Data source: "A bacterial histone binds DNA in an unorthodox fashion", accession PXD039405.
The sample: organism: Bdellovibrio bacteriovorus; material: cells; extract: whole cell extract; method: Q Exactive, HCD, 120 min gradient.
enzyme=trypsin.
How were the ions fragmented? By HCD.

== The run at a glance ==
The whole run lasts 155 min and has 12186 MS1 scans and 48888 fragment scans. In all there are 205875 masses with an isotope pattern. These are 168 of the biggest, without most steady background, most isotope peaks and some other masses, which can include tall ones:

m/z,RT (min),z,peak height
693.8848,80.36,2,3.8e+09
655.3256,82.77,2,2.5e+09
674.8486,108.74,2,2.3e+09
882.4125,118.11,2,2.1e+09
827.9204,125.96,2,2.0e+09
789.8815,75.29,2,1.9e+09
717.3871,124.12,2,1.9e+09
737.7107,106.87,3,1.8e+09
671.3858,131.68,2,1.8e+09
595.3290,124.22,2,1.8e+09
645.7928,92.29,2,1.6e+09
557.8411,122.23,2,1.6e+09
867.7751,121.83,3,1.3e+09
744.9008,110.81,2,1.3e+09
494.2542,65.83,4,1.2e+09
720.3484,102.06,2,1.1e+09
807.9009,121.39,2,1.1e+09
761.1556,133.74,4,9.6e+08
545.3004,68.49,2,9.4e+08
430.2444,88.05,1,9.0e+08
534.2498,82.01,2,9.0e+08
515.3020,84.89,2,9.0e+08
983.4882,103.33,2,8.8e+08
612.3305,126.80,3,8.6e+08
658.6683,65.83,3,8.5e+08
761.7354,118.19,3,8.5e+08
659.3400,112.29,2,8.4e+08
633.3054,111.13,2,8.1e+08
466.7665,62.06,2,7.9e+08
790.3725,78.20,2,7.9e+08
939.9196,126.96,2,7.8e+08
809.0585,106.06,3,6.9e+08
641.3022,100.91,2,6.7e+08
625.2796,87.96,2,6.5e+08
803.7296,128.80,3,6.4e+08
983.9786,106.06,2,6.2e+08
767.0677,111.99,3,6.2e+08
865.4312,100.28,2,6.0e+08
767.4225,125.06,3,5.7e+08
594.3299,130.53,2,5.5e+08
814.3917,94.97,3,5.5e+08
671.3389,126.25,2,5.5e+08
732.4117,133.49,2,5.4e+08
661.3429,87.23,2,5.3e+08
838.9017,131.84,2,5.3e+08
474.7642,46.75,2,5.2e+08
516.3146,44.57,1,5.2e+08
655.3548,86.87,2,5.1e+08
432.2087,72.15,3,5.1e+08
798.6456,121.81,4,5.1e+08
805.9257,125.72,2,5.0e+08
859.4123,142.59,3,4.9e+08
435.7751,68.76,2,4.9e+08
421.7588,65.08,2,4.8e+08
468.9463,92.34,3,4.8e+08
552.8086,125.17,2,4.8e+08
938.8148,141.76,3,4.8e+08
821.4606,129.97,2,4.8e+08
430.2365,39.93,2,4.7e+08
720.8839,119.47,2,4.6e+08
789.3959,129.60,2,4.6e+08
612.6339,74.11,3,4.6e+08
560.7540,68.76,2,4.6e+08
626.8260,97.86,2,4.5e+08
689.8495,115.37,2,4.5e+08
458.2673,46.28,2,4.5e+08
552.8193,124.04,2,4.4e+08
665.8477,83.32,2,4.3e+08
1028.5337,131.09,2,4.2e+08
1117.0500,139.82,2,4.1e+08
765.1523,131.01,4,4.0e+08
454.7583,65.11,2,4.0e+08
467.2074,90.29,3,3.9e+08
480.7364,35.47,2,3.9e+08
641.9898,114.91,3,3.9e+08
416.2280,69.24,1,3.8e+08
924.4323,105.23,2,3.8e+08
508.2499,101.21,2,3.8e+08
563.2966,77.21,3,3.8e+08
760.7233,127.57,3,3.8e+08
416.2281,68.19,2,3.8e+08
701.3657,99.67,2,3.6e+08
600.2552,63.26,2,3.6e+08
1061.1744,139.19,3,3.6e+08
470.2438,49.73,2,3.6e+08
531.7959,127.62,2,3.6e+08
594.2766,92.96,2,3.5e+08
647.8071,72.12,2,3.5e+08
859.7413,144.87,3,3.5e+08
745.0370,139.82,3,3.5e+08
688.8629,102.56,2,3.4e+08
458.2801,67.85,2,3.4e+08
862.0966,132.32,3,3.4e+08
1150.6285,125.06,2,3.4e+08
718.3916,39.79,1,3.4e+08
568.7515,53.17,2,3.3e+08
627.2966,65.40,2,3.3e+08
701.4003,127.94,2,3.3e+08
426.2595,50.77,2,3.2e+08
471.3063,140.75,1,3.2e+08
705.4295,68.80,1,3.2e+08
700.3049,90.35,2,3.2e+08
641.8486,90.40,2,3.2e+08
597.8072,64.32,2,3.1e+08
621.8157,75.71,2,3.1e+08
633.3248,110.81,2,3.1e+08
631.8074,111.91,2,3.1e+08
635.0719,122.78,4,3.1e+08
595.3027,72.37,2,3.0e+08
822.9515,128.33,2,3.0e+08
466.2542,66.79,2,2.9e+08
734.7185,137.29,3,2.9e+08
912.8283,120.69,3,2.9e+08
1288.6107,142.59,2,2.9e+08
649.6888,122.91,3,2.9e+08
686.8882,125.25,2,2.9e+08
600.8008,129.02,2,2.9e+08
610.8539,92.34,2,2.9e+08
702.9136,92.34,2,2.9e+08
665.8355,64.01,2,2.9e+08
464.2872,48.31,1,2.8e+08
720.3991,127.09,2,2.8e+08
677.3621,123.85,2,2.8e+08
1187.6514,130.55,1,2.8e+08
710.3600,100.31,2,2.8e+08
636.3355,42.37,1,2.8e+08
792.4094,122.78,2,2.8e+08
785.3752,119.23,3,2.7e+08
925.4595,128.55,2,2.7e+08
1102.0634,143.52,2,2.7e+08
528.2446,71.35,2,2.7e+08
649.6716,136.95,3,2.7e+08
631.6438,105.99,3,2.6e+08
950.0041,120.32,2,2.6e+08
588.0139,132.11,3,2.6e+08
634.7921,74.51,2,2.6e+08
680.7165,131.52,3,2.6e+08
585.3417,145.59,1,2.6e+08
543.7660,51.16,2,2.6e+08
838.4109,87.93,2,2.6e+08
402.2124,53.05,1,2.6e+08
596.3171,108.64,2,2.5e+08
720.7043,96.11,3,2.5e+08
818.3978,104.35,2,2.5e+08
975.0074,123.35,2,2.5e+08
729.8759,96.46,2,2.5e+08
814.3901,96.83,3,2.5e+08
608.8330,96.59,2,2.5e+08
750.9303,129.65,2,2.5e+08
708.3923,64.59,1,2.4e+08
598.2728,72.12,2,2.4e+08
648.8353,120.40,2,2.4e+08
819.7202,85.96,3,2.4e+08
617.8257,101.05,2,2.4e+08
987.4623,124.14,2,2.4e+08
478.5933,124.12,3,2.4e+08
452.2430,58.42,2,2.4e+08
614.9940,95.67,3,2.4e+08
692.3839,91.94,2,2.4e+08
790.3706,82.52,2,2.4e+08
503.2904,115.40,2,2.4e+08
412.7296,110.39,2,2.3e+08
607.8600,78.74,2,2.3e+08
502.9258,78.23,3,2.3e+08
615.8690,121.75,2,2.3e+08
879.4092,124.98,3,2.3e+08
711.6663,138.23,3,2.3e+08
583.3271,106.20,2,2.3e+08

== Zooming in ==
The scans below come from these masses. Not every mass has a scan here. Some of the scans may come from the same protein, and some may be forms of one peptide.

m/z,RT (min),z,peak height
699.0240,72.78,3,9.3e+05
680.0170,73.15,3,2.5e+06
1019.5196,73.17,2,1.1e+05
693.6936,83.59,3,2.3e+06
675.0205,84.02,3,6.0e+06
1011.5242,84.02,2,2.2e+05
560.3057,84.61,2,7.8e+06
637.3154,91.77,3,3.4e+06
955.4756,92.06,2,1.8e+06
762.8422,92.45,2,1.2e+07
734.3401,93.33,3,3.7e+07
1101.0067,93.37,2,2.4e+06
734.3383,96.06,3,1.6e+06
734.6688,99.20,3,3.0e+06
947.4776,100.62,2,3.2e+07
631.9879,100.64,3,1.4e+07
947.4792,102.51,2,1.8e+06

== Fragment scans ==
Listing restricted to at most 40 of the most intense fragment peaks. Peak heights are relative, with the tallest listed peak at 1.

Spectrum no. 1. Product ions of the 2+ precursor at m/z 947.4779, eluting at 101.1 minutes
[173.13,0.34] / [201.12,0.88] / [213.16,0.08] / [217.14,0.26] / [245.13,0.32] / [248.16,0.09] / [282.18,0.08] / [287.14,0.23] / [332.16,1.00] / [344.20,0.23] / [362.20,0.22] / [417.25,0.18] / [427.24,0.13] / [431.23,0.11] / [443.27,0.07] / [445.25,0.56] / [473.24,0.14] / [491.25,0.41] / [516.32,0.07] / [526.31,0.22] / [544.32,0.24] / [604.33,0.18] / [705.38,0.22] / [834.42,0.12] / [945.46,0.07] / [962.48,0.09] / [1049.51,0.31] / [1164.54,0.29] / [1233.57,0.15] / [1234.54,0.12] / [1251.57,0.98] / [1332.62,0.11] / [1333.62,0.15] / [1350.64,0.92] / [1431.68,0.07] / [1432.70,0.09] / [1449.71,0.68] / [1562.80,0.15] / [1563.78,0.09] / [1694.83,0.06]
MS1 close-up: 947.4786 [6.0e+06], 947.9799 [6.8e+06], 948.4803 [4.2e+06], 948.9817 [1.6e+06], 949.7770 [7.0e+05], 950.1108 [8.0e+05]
Top candidate: TVMIVVSDSQETIENTK (confidence 0.99)
From: DNA binding HTH domain-containing protein (Bd1238, Q6MNL0)
Assignments:
173.13 → a2+
201.12 → b2+
213.16 → internal IV
217.14 → internal MI-CO
245.13 → internal MI
248.16 → y2+
332.16 → b3+
344.20 → internal VMI
362.20 → y3+
417.25 → a4+
427.24 → b4-H2O+
443.27 → internal VMIV
445.25 → b4+
473.24 → y4-H2O+
491.25 → y4+
516.32 → a5+
526.31 → b5-H2O+
544.32 → b5+
604.33 → y5+
705.38 → y6+
834.42 → y7+
945.46 → y8-NH3+
962.48 → y8+
1049.51 → y9+
1164.54 → y10+
1233.57 → y11-H2O+
1234.54 → y11-NH3+
1251.57 → y11+
1332.62 → y12-H2O+
1333.62 → y12-NH3+
1350.64 → y12+
1449.71 → y13+
1562.80 → y14+

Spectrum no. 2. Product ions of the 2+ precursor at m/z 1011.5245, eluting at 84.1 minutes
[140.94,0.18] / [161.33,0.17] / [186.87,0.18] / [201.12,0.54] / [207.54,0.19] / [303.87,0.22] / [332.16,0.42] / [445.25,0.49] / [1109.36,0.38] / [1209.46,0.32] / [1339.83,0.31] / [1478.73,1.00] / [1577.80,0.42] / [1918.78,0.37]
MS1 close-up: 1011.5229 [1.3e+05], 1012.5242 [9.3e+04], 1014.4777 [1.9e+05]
Against scan 1, the neutral mass is about 128.09 Da heavier. Shared peaks include scan 1's b2+, b3+ and b4+. Shifted by that mass: that scan's y12+ to 1478.73 (y13+ here), y13+ to 1577.80 (y14+ here).
Top candidate: TVMIVVSDSQETIENTKK (confidence 0.60)
From: DNA binding HTH domain-containing protein (Bd1238, Q6MNL0), if the peptide is right
Assignments:
201.12 → b2+
332.16 → b3+
445.25 → b4+
1478.73 → y13+
1577.80 → y14+

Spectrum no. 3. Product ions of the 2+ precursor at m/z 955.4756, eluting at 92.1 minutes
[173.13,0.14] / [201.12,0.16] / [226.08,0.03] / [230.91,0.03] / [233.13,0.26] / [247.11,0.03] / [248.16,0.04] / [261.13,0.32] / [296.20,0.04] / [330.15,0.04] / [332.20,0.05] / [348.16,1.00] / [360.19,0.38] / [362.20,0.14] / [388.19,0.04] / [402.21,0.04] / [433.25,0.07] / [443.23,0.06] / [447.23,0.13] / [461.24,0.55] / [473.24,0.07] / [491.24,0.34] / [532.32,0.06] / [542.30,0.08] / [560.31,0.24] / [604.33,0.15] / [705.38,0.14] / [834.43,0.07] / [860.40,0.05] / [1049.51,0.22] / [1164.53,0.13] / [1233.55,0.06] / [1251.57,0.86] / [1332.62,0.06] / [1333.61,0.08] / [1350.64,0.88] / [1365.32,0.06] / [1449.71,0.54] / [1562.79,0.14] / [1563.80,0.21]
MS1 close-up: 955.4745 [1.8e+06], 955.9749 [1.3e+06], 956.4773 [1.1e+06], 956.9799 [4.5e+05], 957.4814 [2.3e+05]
Compared with scan 1, the neutral mass is about 16.00 Da heavier. The peaks in common include scan 1's y6+, y7+, y9+, y10+, y11+, y12+, y13+ and y14+. Moved by the same mass: that scan's b3+ to 348.16, b4+ to 461.24, b5+ to 560.31.
Top candidate: TVM(+15.99)IVVSDSQETIENTK (confidence 0.99)
From: DNA binding HTH domain-containing protein (Bd1238, Q6MNL0)
Assignments:
173.13 → a2+
201.12 → b2+
233.13 → internal M(+15.99)I-CO
247.11 → internal VM(+15.99)
248.16 → y2+
261.13 → internal M(+15.99)I
330.15 → b3-H2O+
348.16 → b3+
360.19 → internal VM(+15.99)I
362.20 → y3+
433.25 → a4+
443.23 → b4-H2O+
461.24 → b4+
473.24 → y4-H2O+
491.24 → y4+
542.30 → b5-H2O+
560.31 → b5+
604.33 → y5+
705.38 → y6+
834.43 → y7+
1049.51 → y9+
1164.53 → y10+
1233.55 → y11-H2O+
1251.57 → y11+
1332.62 → y12-H2O+
1333.61 → y12-NH3+
1350.64 → y12+
1449.71 → y13+
1562.79 → y14+
1563.80 → y14+ iso1

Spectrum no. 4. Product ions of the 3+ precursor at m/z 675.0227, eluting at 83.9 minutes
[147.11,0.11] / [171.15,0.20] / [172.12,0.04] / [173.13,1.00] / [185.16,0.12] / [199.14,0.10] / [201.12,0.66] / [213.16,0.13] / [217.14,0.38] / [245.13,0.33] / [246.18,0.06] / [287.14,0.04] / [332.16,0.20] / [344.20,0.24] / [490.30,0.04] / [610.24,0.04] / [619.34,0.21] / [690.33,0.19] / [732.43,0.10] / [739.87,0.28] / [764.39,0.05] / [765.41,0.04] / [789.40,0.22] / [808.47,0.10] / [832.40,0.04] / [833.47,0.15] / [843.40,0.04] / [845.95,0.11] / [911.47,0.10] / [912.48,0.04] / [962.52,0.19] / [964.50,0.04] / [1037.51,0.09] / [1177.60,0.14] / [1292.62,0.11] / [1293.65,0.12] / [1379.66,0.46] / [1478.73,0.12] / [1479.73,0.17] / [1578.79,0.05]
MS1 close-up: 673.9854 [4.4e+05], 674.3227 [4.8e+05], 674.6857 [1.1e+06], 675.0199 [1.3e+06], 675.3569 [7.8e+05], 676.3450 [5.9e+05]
Top candidate: TVMIVVSDSQETIENTKK isolated at M+1 (confidence 0.99)
From: DNA binding HTH domain-containing protein (Bd1238, Q6MNL0)
Assignments:
147.11 → y1+
171.15 → internal VV-CO
173.13 → a2+
185.16 → internal IV-CO
199.14 → internal VV
201.12 → b2+
213.16 → internal IV
217.14 → internal MI-CO
245.13 → internal MI
332.16 → b3+
344.20 → internal VMI
490.30 → y4+
619.34 → y5+
690.33 → y12++
732.43 → y6+
739.87 → y13++
789.40 → y14++
833.47 → y7+
845.95 → y15++
911.47 → y16++
962.52 → y8+
1177.60 → y10+
1292.62 → y11+
1379.66 → y12+
1478.73 → y13+
1479.73 → y13+ iso1

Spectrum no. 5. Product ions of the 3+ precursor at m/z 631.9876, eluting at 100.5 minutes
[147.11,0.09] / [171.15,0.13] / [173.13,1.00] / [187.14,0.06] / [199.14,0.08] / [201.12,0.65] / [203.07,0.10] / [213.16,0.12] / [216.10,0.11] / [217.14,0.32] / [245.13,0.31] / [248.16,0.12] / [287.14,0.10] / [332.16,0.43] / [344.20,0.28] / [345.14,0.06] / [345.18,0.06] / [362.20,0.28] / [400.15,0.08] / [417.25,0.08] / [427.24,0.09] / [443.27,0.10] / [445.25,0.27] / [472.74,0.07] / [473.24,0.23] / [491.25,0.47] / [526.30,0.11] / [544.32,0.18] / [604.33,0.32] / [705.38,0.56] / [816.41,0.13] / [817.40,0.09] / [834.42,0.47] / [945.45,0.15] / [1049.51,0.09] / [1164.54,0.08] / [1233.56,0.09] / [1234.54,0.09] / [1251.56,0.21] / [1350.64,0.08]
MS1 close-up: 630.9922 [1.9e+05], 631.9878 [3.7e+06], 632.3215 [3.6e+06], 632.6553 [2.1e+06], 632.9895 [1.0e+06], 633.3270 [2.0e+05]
Same neutral mass as scan 1, at another charge. Recurring here: that scan's y4+, y5+, y6+, y7+, y9+, y10+, y11+ and y12+.
Top candidate: TVMIVVSDSQETIENTK (confidence 0.99)
From: DNA binding HTH domain-containing protein (Bd1238, Q6MNL0)
Assignments:
147.11 → y1+
171.15 → internal VV-CO
173.13 → a2+
199.14 → internal VV
201.12 → b2+
203.07 → internal SD
213.16 → internal IV
216.10 → internal SQ
217.14 → internal MI-CO
245.13 → internal MI
248.16 → y2+
332.16 → b3+
344.20 → internal VMI
345.14 → internal SQE
345.18 → y3-NH3+
362.20 → y3+
417.25 → a4+
427.24 → b4-H2O+
443.27 → internal VMIV
445.25 → b4+
472.74 → y8-H2O++
473.24 → y4-H2O+
491.25 → y4+
526.30 → b5-H2O+
544.32 → b5+
604.33 → y5+
705.38 → y6+
816.41 → y7-H2O+
817.40 → y7-NH3+
834.42 → y7+
945.45 → y8-NH3+
1049.51 → y9+
1164.54 → y10+
1233.56 → y11-H2O+
1234.54 → y11-NH3+
1251.56 → y11+
1350.64 → y12+

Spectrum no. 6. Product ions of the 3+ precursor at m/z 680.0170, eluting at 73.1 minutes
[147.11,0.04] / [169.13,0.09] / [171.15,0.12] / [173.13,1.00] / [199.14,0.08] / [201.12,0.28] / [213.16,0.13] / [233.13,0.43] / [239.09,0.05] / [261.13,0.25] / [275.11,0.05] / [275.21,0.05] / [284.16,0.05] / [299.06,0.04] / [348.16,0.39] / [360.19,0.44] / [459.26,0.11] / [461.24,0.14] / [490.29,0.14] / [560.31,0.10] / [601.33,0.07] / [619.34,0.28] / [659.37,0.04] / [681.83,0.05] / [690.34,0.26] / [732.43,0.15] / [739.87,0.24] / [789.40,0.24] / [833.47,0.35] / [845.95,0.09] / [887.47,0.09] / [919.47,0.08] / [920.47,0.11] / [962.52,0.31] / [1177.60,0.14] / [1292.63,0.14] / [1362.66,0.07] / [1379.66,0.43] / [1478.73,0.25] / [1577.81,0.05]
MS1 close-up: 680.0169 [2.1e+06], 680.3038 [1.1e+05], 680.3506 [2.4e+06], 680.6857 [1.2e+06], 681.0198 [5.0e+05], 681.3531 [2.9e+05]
Compared with scan 3, the neutral mass is about 128.09 Da heavier. Recurring here: that scan's b2+, b3+, b4+ and b5+. Shifted by that mass: that scan's y3+ to 490.29 (y4+ here), y4+ to 619.34 (y5+ here), y5+ to 732.43 (y6+ here), y6+ to 833.47 (y7+ here), y7+ to 962.52 (y8+ here).
Top candidate: TVM(+15.99)IVVSDSQETIENTKK (confidence 0.99)
From: DNA binding HTH domain-containing protein (Bd1238, Q6MNL0)
Assignments:
147.11 → y1+
171.15 → internal VV-CO
173.13 → a2+
199.14 → internal VV
201.12 → b2+
213.16 → internal IV
233.13 → internal M(+15.99)I-CO
261.13 → internal M(+15.99)I
275.21 → y2+
284.16 → b3-CH4SO+
348.16 → b3+
360.19 → internal VM(+15.99)I
459.26 → internal VM(+15.99)IV
461.24 → b4+
490.29 → y4+
560.31 → b5+
601.33 → y5-H2O+
619.34 → y5+
659.37 → b6+
681.83 → y12-NH3++
690.34 → y12++
732.43 → y6+
739.87 → y13++
789.40 → y14++
833.47 → y7+
845.95 → y15++
887.47 → y16-CH4SO++
919.47 → y16++
962.52 → y8+
1177.60 → y10+
1292.63 → y11+
1362.66 → y12-NH3+
1379.66 → y12+
1478.73 → y13+
1577.81 → y14+

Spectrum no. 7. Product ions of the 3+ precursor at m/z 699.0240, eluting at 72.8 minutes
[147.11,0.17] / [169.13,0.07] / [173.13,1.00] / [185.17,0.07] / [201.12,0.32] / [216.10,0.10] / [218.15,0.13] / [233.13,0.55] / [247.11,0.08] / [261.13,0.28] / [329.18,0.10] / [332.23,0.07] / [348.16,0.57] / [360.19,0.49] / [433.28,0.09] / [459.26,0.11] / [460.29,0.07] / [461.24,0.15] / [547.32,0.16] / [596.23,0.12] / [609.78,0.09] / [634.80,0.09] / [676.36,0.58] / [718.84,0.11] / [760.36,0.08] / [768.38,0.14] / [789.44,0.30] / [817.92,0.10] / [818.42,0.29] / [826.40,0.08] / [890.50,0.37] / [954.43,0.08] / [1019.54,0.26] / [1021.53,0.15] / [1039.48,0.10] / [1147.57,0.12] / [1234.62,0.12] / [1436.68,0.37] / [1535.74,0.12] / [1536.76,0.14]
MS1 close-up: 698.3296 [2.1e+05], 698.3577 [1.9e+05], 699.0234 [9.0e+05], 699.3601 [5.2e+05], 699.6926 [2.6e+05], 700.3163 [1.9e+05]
Relative to scan 6, this peptide measures about 57.02 Da heavier. Shared peaks include scan 6's b2+, b3+, b4+ and y1+. Shifted by that mass: that scan's y2+ to 332.23, y4+ to 547.32, y5+ to 676.36, y6+ to 789.44, y7+ to 890.50.
Top candidate: TVM(+15.99)IVVSDSQETIENTK(+57.02)K (confidence 0.90)
From: DNA binding HTH domain-containing protein (Bd1238, Q6MNL0)
Assignments:
147.11 → y1+
173.13 → a2+
201.12 → b2+
216.10 → internal SQ
233.13 → internal M(+15.99)I-CO
247.11 → internal VM(+15.99)
261.13 → internal M(+15.99)I
332.23 → y2+
348.16 → b3+
360.19 → internal VM(+15.99)I
433.28 → y3+
459.26 → internal VM(+15.99)IV
461.24 → b4+
547.32 → y4+
676.36 → y5+
718.84 → y12++
768.38 → y13++
789.44 → y6+
817.92 → y14++
890.50 → y7+
1019.54 → y8+
1234.62 → y10+
1436.68 → y12+
1535.74 → y13+

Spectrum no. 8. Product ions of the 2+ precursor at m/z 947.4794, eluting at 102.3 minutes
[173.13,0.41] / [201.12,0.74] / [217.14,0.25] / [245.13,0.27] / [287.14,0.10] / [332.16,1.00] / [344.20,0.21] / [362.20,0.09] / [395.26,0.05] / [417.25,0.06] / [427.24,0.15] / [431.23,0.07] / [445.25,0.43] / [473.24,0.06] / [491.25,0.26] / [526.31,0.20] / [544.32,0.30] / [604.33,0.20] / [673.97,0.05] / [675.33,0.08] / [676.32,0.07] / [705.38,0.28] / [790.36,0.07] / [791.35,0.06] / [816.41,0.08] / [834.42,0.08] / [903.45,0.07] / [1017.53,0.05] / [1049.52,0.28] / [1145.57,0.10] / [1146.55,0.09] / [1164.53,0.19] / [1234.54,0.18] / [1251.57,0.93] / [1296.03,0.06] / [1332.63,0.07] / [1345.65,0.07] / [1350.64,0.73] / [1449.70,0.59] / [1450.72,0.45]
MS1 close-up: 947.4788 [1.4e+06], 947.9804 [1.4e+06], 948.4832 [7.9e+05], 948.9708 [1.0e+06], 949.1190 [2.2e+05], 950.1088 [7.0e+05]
Same precursor as scan 1. Recurring here: that scan's y5+, y6+, y7+, y9+, y10+, y11+, y12+ and y13+.
Top candidate: TVMIVVSDSQETIENTK (confidence 0.99)
From: DNA binding HTH domain-containing protein (Bd1238, Q6MNL0)
Assignments:
173.13 → a2+
201.12 → b2+
217.14 → internal MI-CO
245.13 → internal MI
332.16 → b3+
344.20 → internal VMI
362.20 → y3+
417.25 → a4+
427.24 → b4-H2O+
445.25 → b4+
473.24 → y4-H2O+
491.25 → y4+
526.31 → b5-H2O+
544.32 → b5+
604.33 → y5+
705.38 → y6+
816.41 → y7-H2O+
834.42 → y7+
1049.52 → y9+
1164.53 → y10+
1234.54 → y11-NH3+
1251.57 → y11+
1332.63 → y12-H2O+
1350.64 → y12+
1449.70 → y13+

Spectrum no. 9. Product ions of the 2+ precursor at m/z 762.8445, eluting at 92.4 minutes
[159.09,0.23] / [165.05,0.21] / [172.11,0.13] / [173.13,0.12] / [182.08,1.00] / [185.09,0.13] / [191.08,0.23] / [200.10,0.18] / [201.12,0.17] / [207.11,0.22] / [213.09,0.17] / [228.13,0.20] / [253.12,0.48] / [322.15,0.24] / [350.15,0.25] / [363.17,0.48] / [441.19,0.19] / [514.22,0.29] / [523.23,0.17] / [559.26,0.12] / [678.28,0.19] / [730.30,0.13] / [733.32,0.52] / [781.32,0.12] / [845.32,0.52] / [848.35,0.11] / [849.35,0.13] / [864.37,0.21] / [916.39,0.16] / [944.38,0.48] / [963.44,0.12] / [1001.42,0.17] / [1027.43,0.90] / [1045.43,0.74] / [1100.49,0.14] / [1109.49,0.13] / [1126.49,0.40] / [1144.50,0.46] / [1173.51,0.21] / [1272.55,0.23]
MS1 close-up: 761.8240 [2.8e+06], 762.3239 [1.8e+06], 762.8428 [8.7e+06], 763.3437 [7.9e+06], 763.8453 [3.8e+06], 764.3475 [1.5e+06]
Top candidate: YWENHDVTVQAY (confidence 0.99)
From: DNA binding HTH domain-containing protein (Bd1238, Q6MNL0)
Assignments:
159.09 → imm(W)
172.11 → internal QA-CO
173.13 → internal VT-CO
182.08 → y1+
200.10 → internal QA
201.12 → internal VT
228.13 → internal VQ
253.12 → y2+
322.15 → a2+
350.15 → b2+
363.17 → y3-H2O+
514.22 → b8-H2O++
523.23 → b8++
730.30 → b5+
845.32 → b6+
916.39 → a7+
944.38 → b7+
1027.43 → b8-H2O+
1045.43 → b8+
1126.49 → b9-H2O+
1144.50 → b9+
1272.55 → b10+

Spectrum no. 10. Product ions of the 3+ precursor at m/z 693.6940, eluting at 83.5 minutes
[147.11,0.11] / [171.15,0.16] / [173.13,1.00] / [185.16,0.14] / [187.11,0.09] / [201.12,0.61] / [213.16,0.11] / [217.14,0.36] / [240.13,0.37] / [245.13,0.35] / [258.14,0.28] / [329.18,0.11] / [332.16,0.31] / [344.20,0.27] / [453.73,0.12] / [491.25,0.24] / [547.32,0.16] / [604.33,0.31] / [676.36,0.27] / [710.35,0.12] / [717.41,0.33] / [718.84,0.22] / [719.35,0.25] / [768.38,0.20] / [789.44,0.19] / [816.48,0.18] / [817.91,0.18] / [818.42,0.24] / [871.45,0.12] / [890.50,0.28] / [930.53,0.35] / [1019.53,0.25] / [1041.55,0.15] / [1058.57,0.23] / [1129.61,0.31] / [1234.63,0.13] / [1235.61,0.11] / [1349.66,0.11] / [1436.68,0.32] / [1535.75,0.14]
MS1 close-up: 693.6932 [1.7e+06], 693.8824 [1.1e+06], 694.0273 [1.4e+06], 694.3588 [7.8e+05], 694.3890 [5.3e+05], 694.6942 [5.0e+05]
Compared with scan 7, this peptide measures about 15.99 Da lighter. Recurring here: scan 7's y7+, y8+, y10+, y12+, y12++, y13+, y13++ and y14++. Shifted by that mass: that scan's b3+ to 332.16.
Top candidate: TVMIVVSDSQETIENTK(+57.02)K (confidence 0.70)
From: DNA binding HTH domain-containing protein (Bd1238, Q6MNL0), if the peptide is right
Assignments:
147.11 → y1+
173.13 → a2+
185.16 → internal IV-CO
187.11 → internal VS
201.12 → b2+
213.16 → internal IV
217.14 → internal MI-CO
245.13 → internal MI
332.16 → b3+
344.20 → internal VMI
547.32 → y4+
676.36 → y5+
710.35 → y12-NH3++
718.84 → y12++
719.35 → y12++ iso1
768.38 → y13++
789.44 → y6+
817.91 → y14++
818.42 → y14++ iso1
890.50 → y7+
1019.53 → y8+
1234.63 → y10+
1349.66 → y11+
1436.68 → y12+
1535.75 → y13+

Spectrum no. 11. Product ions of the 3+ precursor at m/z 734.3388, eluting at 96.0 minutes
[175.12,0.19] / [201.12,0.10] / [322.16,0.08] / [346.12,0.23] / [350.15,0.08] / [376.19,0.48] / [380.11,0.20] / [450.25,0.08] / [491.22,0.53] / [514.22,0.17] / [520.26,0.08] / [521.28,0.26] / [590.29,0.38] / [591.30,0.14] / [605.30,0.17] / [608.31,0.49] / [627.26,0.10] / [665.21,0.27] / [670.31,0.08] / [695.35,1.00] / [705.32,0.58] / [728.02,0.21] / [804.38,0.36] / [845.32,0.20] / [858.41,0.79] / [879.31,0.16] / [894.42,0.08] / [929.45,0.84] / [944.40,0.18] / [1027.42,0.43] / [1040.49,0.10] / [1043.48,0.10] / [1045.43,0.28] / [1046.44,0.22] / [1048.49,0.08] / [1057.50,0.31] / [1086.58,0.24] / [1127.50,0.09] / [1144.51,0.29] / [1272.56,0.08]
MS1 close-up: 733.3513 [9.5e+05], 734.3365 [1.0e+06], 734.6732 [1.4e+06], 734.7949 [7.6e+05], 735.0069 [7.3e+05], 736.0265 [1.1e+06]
Against scan 9, this peptide measures about 676.32 Da heavier. The peaks in common include scan 9's b2+, b6+, b7+, b8+, b9+ and b10+. Moved by the same mass: scan 9's y1+ to 858.41 (y7+ here), y2+ to 929.45 (y8+ here).
Top candidate: YWENHDVTVQAYSSAQFR (confidence 0.99)
From: DNA binding HTH domain-containing protein (Bd1238, Q6MNL0)
Assignments:
175.12 → y1+
201.12 → internal VT
322.16 → a2+
350.15 → b2+
450.25 → y3+
514.22 → b8-H2O++
520.26 → y9-H2O++
521.28 → y4+
608.31 → y5+
695.35 → y6+
845.32 → b6+
858.41 → y7+
929.45 → y8+
944.40 → b7+
1027.42 → b8-H2O+
1040.49 → y9-NH3+
1045.43 → b8+
1057.50 → y9+
1127.50 → b9-NH3+
1144.51 → b9+
1272.56 → b10+

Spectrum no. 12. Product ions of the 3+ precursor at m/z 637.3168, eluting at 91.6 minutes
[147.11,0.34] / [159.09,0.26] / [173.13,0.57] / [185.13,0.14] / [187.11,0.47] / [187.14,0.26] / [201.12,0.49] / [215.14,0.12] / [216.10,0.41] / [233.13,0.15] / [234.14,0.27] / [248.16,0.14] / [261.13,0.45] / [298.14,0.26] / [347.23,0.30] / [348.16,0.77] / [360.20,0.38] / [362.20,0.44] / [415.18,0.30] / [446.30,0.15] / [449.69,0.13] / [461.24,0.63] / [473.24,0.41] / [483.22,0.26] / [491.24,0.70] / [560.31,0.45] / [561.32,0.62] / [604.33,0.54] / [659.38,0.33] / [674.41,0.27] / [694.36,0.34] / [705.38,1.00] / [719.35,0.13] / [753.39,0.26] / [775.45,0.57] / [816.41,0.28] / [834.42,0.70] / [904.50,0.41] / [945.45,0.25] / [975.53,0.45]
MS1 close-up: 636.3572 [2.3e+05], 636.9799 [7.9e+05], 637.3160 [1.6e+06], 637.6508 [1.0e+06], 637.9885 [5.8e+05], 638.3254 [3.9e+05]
The same neutral mass as scan 3, in a different charge state and at about the same time. Recurring here: scan 3's b4+, b5+, y2+, y3+, y4+, y5+, y6+ and y7+.
Top candidate: TVM(+15.99)IVVSDSQETIENTK (confidence 0.99)
From: DNA binding HTH domain-containing protein (Bd1238, Q6MNL0)
Assignments:
147.11 → y1+
173.13 → a2+
187.11 → internal VS
187.14 → internal TI-CO
201.12 → b2+
215.14 → internal TI
216.10 → internal SQ
233.13 → internal M(+15.99)I-CO
248.16 → y2+
261.13 → internal M(+15.99)I
348.16 → b3+
360.20 → internal VM(+15.99)I
362.20 → y3+
461.24 → b4+
473.24 → y4-H2O+
491.24 → y4+
560.31 → b5+
604.33 → y5+
659.38 → b6+
705.38 → y6+
816.41 → y7-H2O+
834.42 → y7+
945.45 → y8-NH3+

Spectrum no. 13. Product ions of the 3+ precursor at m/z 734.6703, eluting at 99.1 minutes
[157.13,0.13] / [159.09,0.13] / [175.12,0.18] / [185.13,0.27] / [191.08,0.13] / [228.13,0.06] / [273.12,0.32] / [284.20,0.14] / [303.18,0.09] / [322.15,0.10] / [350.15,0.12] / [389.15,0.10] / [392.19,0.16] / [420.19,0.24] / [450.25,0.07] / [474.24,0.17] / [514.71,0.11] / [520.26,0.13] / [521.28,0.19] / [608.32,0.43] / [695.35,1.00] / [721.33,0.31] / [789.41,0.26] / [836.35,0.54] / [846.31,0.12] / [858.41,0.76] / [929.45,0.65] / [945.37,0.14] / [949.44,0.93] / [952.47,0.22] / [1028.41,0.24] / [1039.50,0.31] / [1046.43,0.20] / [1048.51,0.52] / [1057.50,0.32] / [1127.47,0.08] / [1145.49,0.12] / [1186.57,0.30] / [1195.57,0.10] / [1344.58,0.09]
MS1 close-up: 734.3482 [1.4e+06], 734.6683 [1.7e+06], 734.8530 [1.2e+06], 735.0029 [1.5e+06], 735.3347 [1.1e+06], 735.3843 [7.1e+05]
Compared with scan 11, this peptide measures about 0.99 Da heavier. Recurring here: that scan's y1+, y3+, y4+, y5+, y6+, y7+, y8+ and y9+. Shifted by that mass: that scan's b6+ to 846.31, b7+ to 945.37, b9+ to 1145.49.
Top candidate: YWEN(+0.98)HDVTVQAYSSAQFR (confidence 0.90)
From: DNA binding HTH domain-containing protein (Bd1238, Q6MNL0)
Assignments:
159.09 → imm(W)
175.12 → y1+
228.13 → internal VQ
322.15 → a2+
350.15 → b2+
450.25 → y3+
514.71 → b8-H2O++
520.26 → y9-H2O++
521.28 → y4+
608.32 → y5+
695.35 → y6+
846.31 → b6+
858.41 → y7+
929.45 → y8+
945.37 → b7+
1028.41 → b8-H2O+
1039.50 → y9-H2O+
1057.50 → y9+
1127.47 → b9-H2O+
1145.49 → b9+
1344.58 → b11+

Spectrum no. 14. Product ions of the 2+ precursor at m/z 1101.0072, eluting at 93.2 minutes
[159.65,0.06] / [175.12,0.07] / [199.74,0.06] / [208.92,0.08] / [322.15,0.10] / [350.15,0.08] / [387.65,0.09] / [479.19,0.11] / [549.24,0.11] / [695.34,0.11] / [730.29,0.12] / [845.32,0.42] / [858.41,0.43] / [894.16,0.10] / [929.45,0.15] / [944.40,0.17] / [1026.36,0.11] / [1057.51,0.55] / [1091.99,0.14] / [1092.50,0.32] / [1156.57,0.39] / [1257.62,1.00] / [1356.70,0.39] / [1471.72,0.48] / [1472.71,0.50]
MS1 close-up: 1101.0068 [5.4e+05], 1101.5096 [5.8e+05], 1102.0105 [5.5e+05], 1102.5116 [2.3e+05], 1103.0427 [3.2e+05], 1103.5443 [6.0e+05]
Same neutral mass as scan 11, at another charge, but 3 min earlier. Recurring here: scan 11's b2+, b6+, b7+, y1+, y6+, y7+, y8+ and y9+.
Top candidate: YWENHDVTVQAYSSAQFR (confidence 0.99)
From: DNA binding HTH domain-containing protein (Bd1238, Q6MNL0)
Assignments:
175.12 → y1+
322.15 → a2+
350.15 → b2+
479.19 → b3+
695.34 → y6+
730.29 → b5+
845.32 → b6+
858.41 → y7+
929.45 → y8+
944.40 → b7+
1057.51 → y9+
1091.99 → parent-H2O++
1092.50 → parent-NH3++
1156.57 → y10+
1257.62 → y11+
1356.70 → y12+
1471.72 → y13+
1472.71 → y13+ iso1

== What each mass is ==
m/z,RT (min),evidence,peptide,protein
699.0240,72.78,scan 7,TVM(+15.99)IVVSDSQETIENTK(+57.02)K,DNA binding HTH domain-containing protein (Q6MNL0)
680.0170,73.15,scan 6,TVM(+15.99)IVVSDSQETIENTKK,DNA binding HTH domain-containing protein (Q6MNL0)
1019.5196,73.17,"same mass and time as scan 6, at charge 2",TVM(+15.99)IVVSDSQETIENTKK,DNA binding HTH domain-containing protein (Q6MNL0)
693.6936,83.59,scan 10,TVMIVVSDSQETIENTK(+57.02)K (uncertain),"DNA binding HTH domain-containing protein (Q6MNL0), if the peptide is right"
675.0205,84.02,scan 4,TVMIVVSDSQETIENTKK isolated at M+1,DNA binding HTH domain-containing protein (Q6MNL0)
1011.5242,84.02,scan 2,TVMIVVSDSQETIENTKK (uncertain),"DNA binding HTH domain-containing protein (Q6MNL0), if the peptide is right"
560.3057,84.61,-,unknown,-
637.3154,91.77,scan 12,TVM(+15.99)IVVSDSQETIENTK,DNA binding HTH domain-containing protein (Q6MNL0)
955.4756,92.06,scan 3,TVM(+15.99)IVVSDSQETIENTK,DNA binding HTH domain-containing protein (Q6MNL0)
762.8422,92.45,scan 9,YWENHDVTVQAY,DNA binding HTH domain-containing protein (Q6MNL0)
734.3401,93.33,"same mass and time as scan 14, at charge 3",YWENHDVTVQAYSSAQFR,DNA binding HTH domain-containing protein (Q6MNL0)
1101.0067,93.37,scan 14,YWENHDVTVQAYSSAQFR,DNA binding HTH domain-containing protein (Q6MNL0)
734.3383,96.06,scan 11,YWENHDVTVQAYSSAQFR,DNA binding HTH domain-containing protein (Q6MNL0)
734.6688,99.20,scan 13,YWEN(+0.98)HDVTVQAYSSAQFR,DNA binding HTH domain-containing protein (Q6MNL0)
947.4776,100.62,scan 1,TVMIVVSDSQETIENTK,DNA binding HTH domain-containing protein (Q6MNL0)
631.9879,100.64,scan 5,TVMIVVSDSQETIENTK,DNA binding HTH domain-containing protein (Q6MNL0)
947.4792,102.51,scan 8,TVMIVVSDSQETIENTK,DNA binding HTH domain-containing protein (Q6MNL0)

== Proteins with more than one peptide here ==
- Scans 1, 3, 4, 5, 6, 7, 8, 9, 11, 12, 13 and 14: 4 peptides of DNA binding HTH domain-containing protein (Bd1238, Q6MNL0). These scans cover residues 4-39 of its 144 residues. Scans 2 and 10 may belong here too.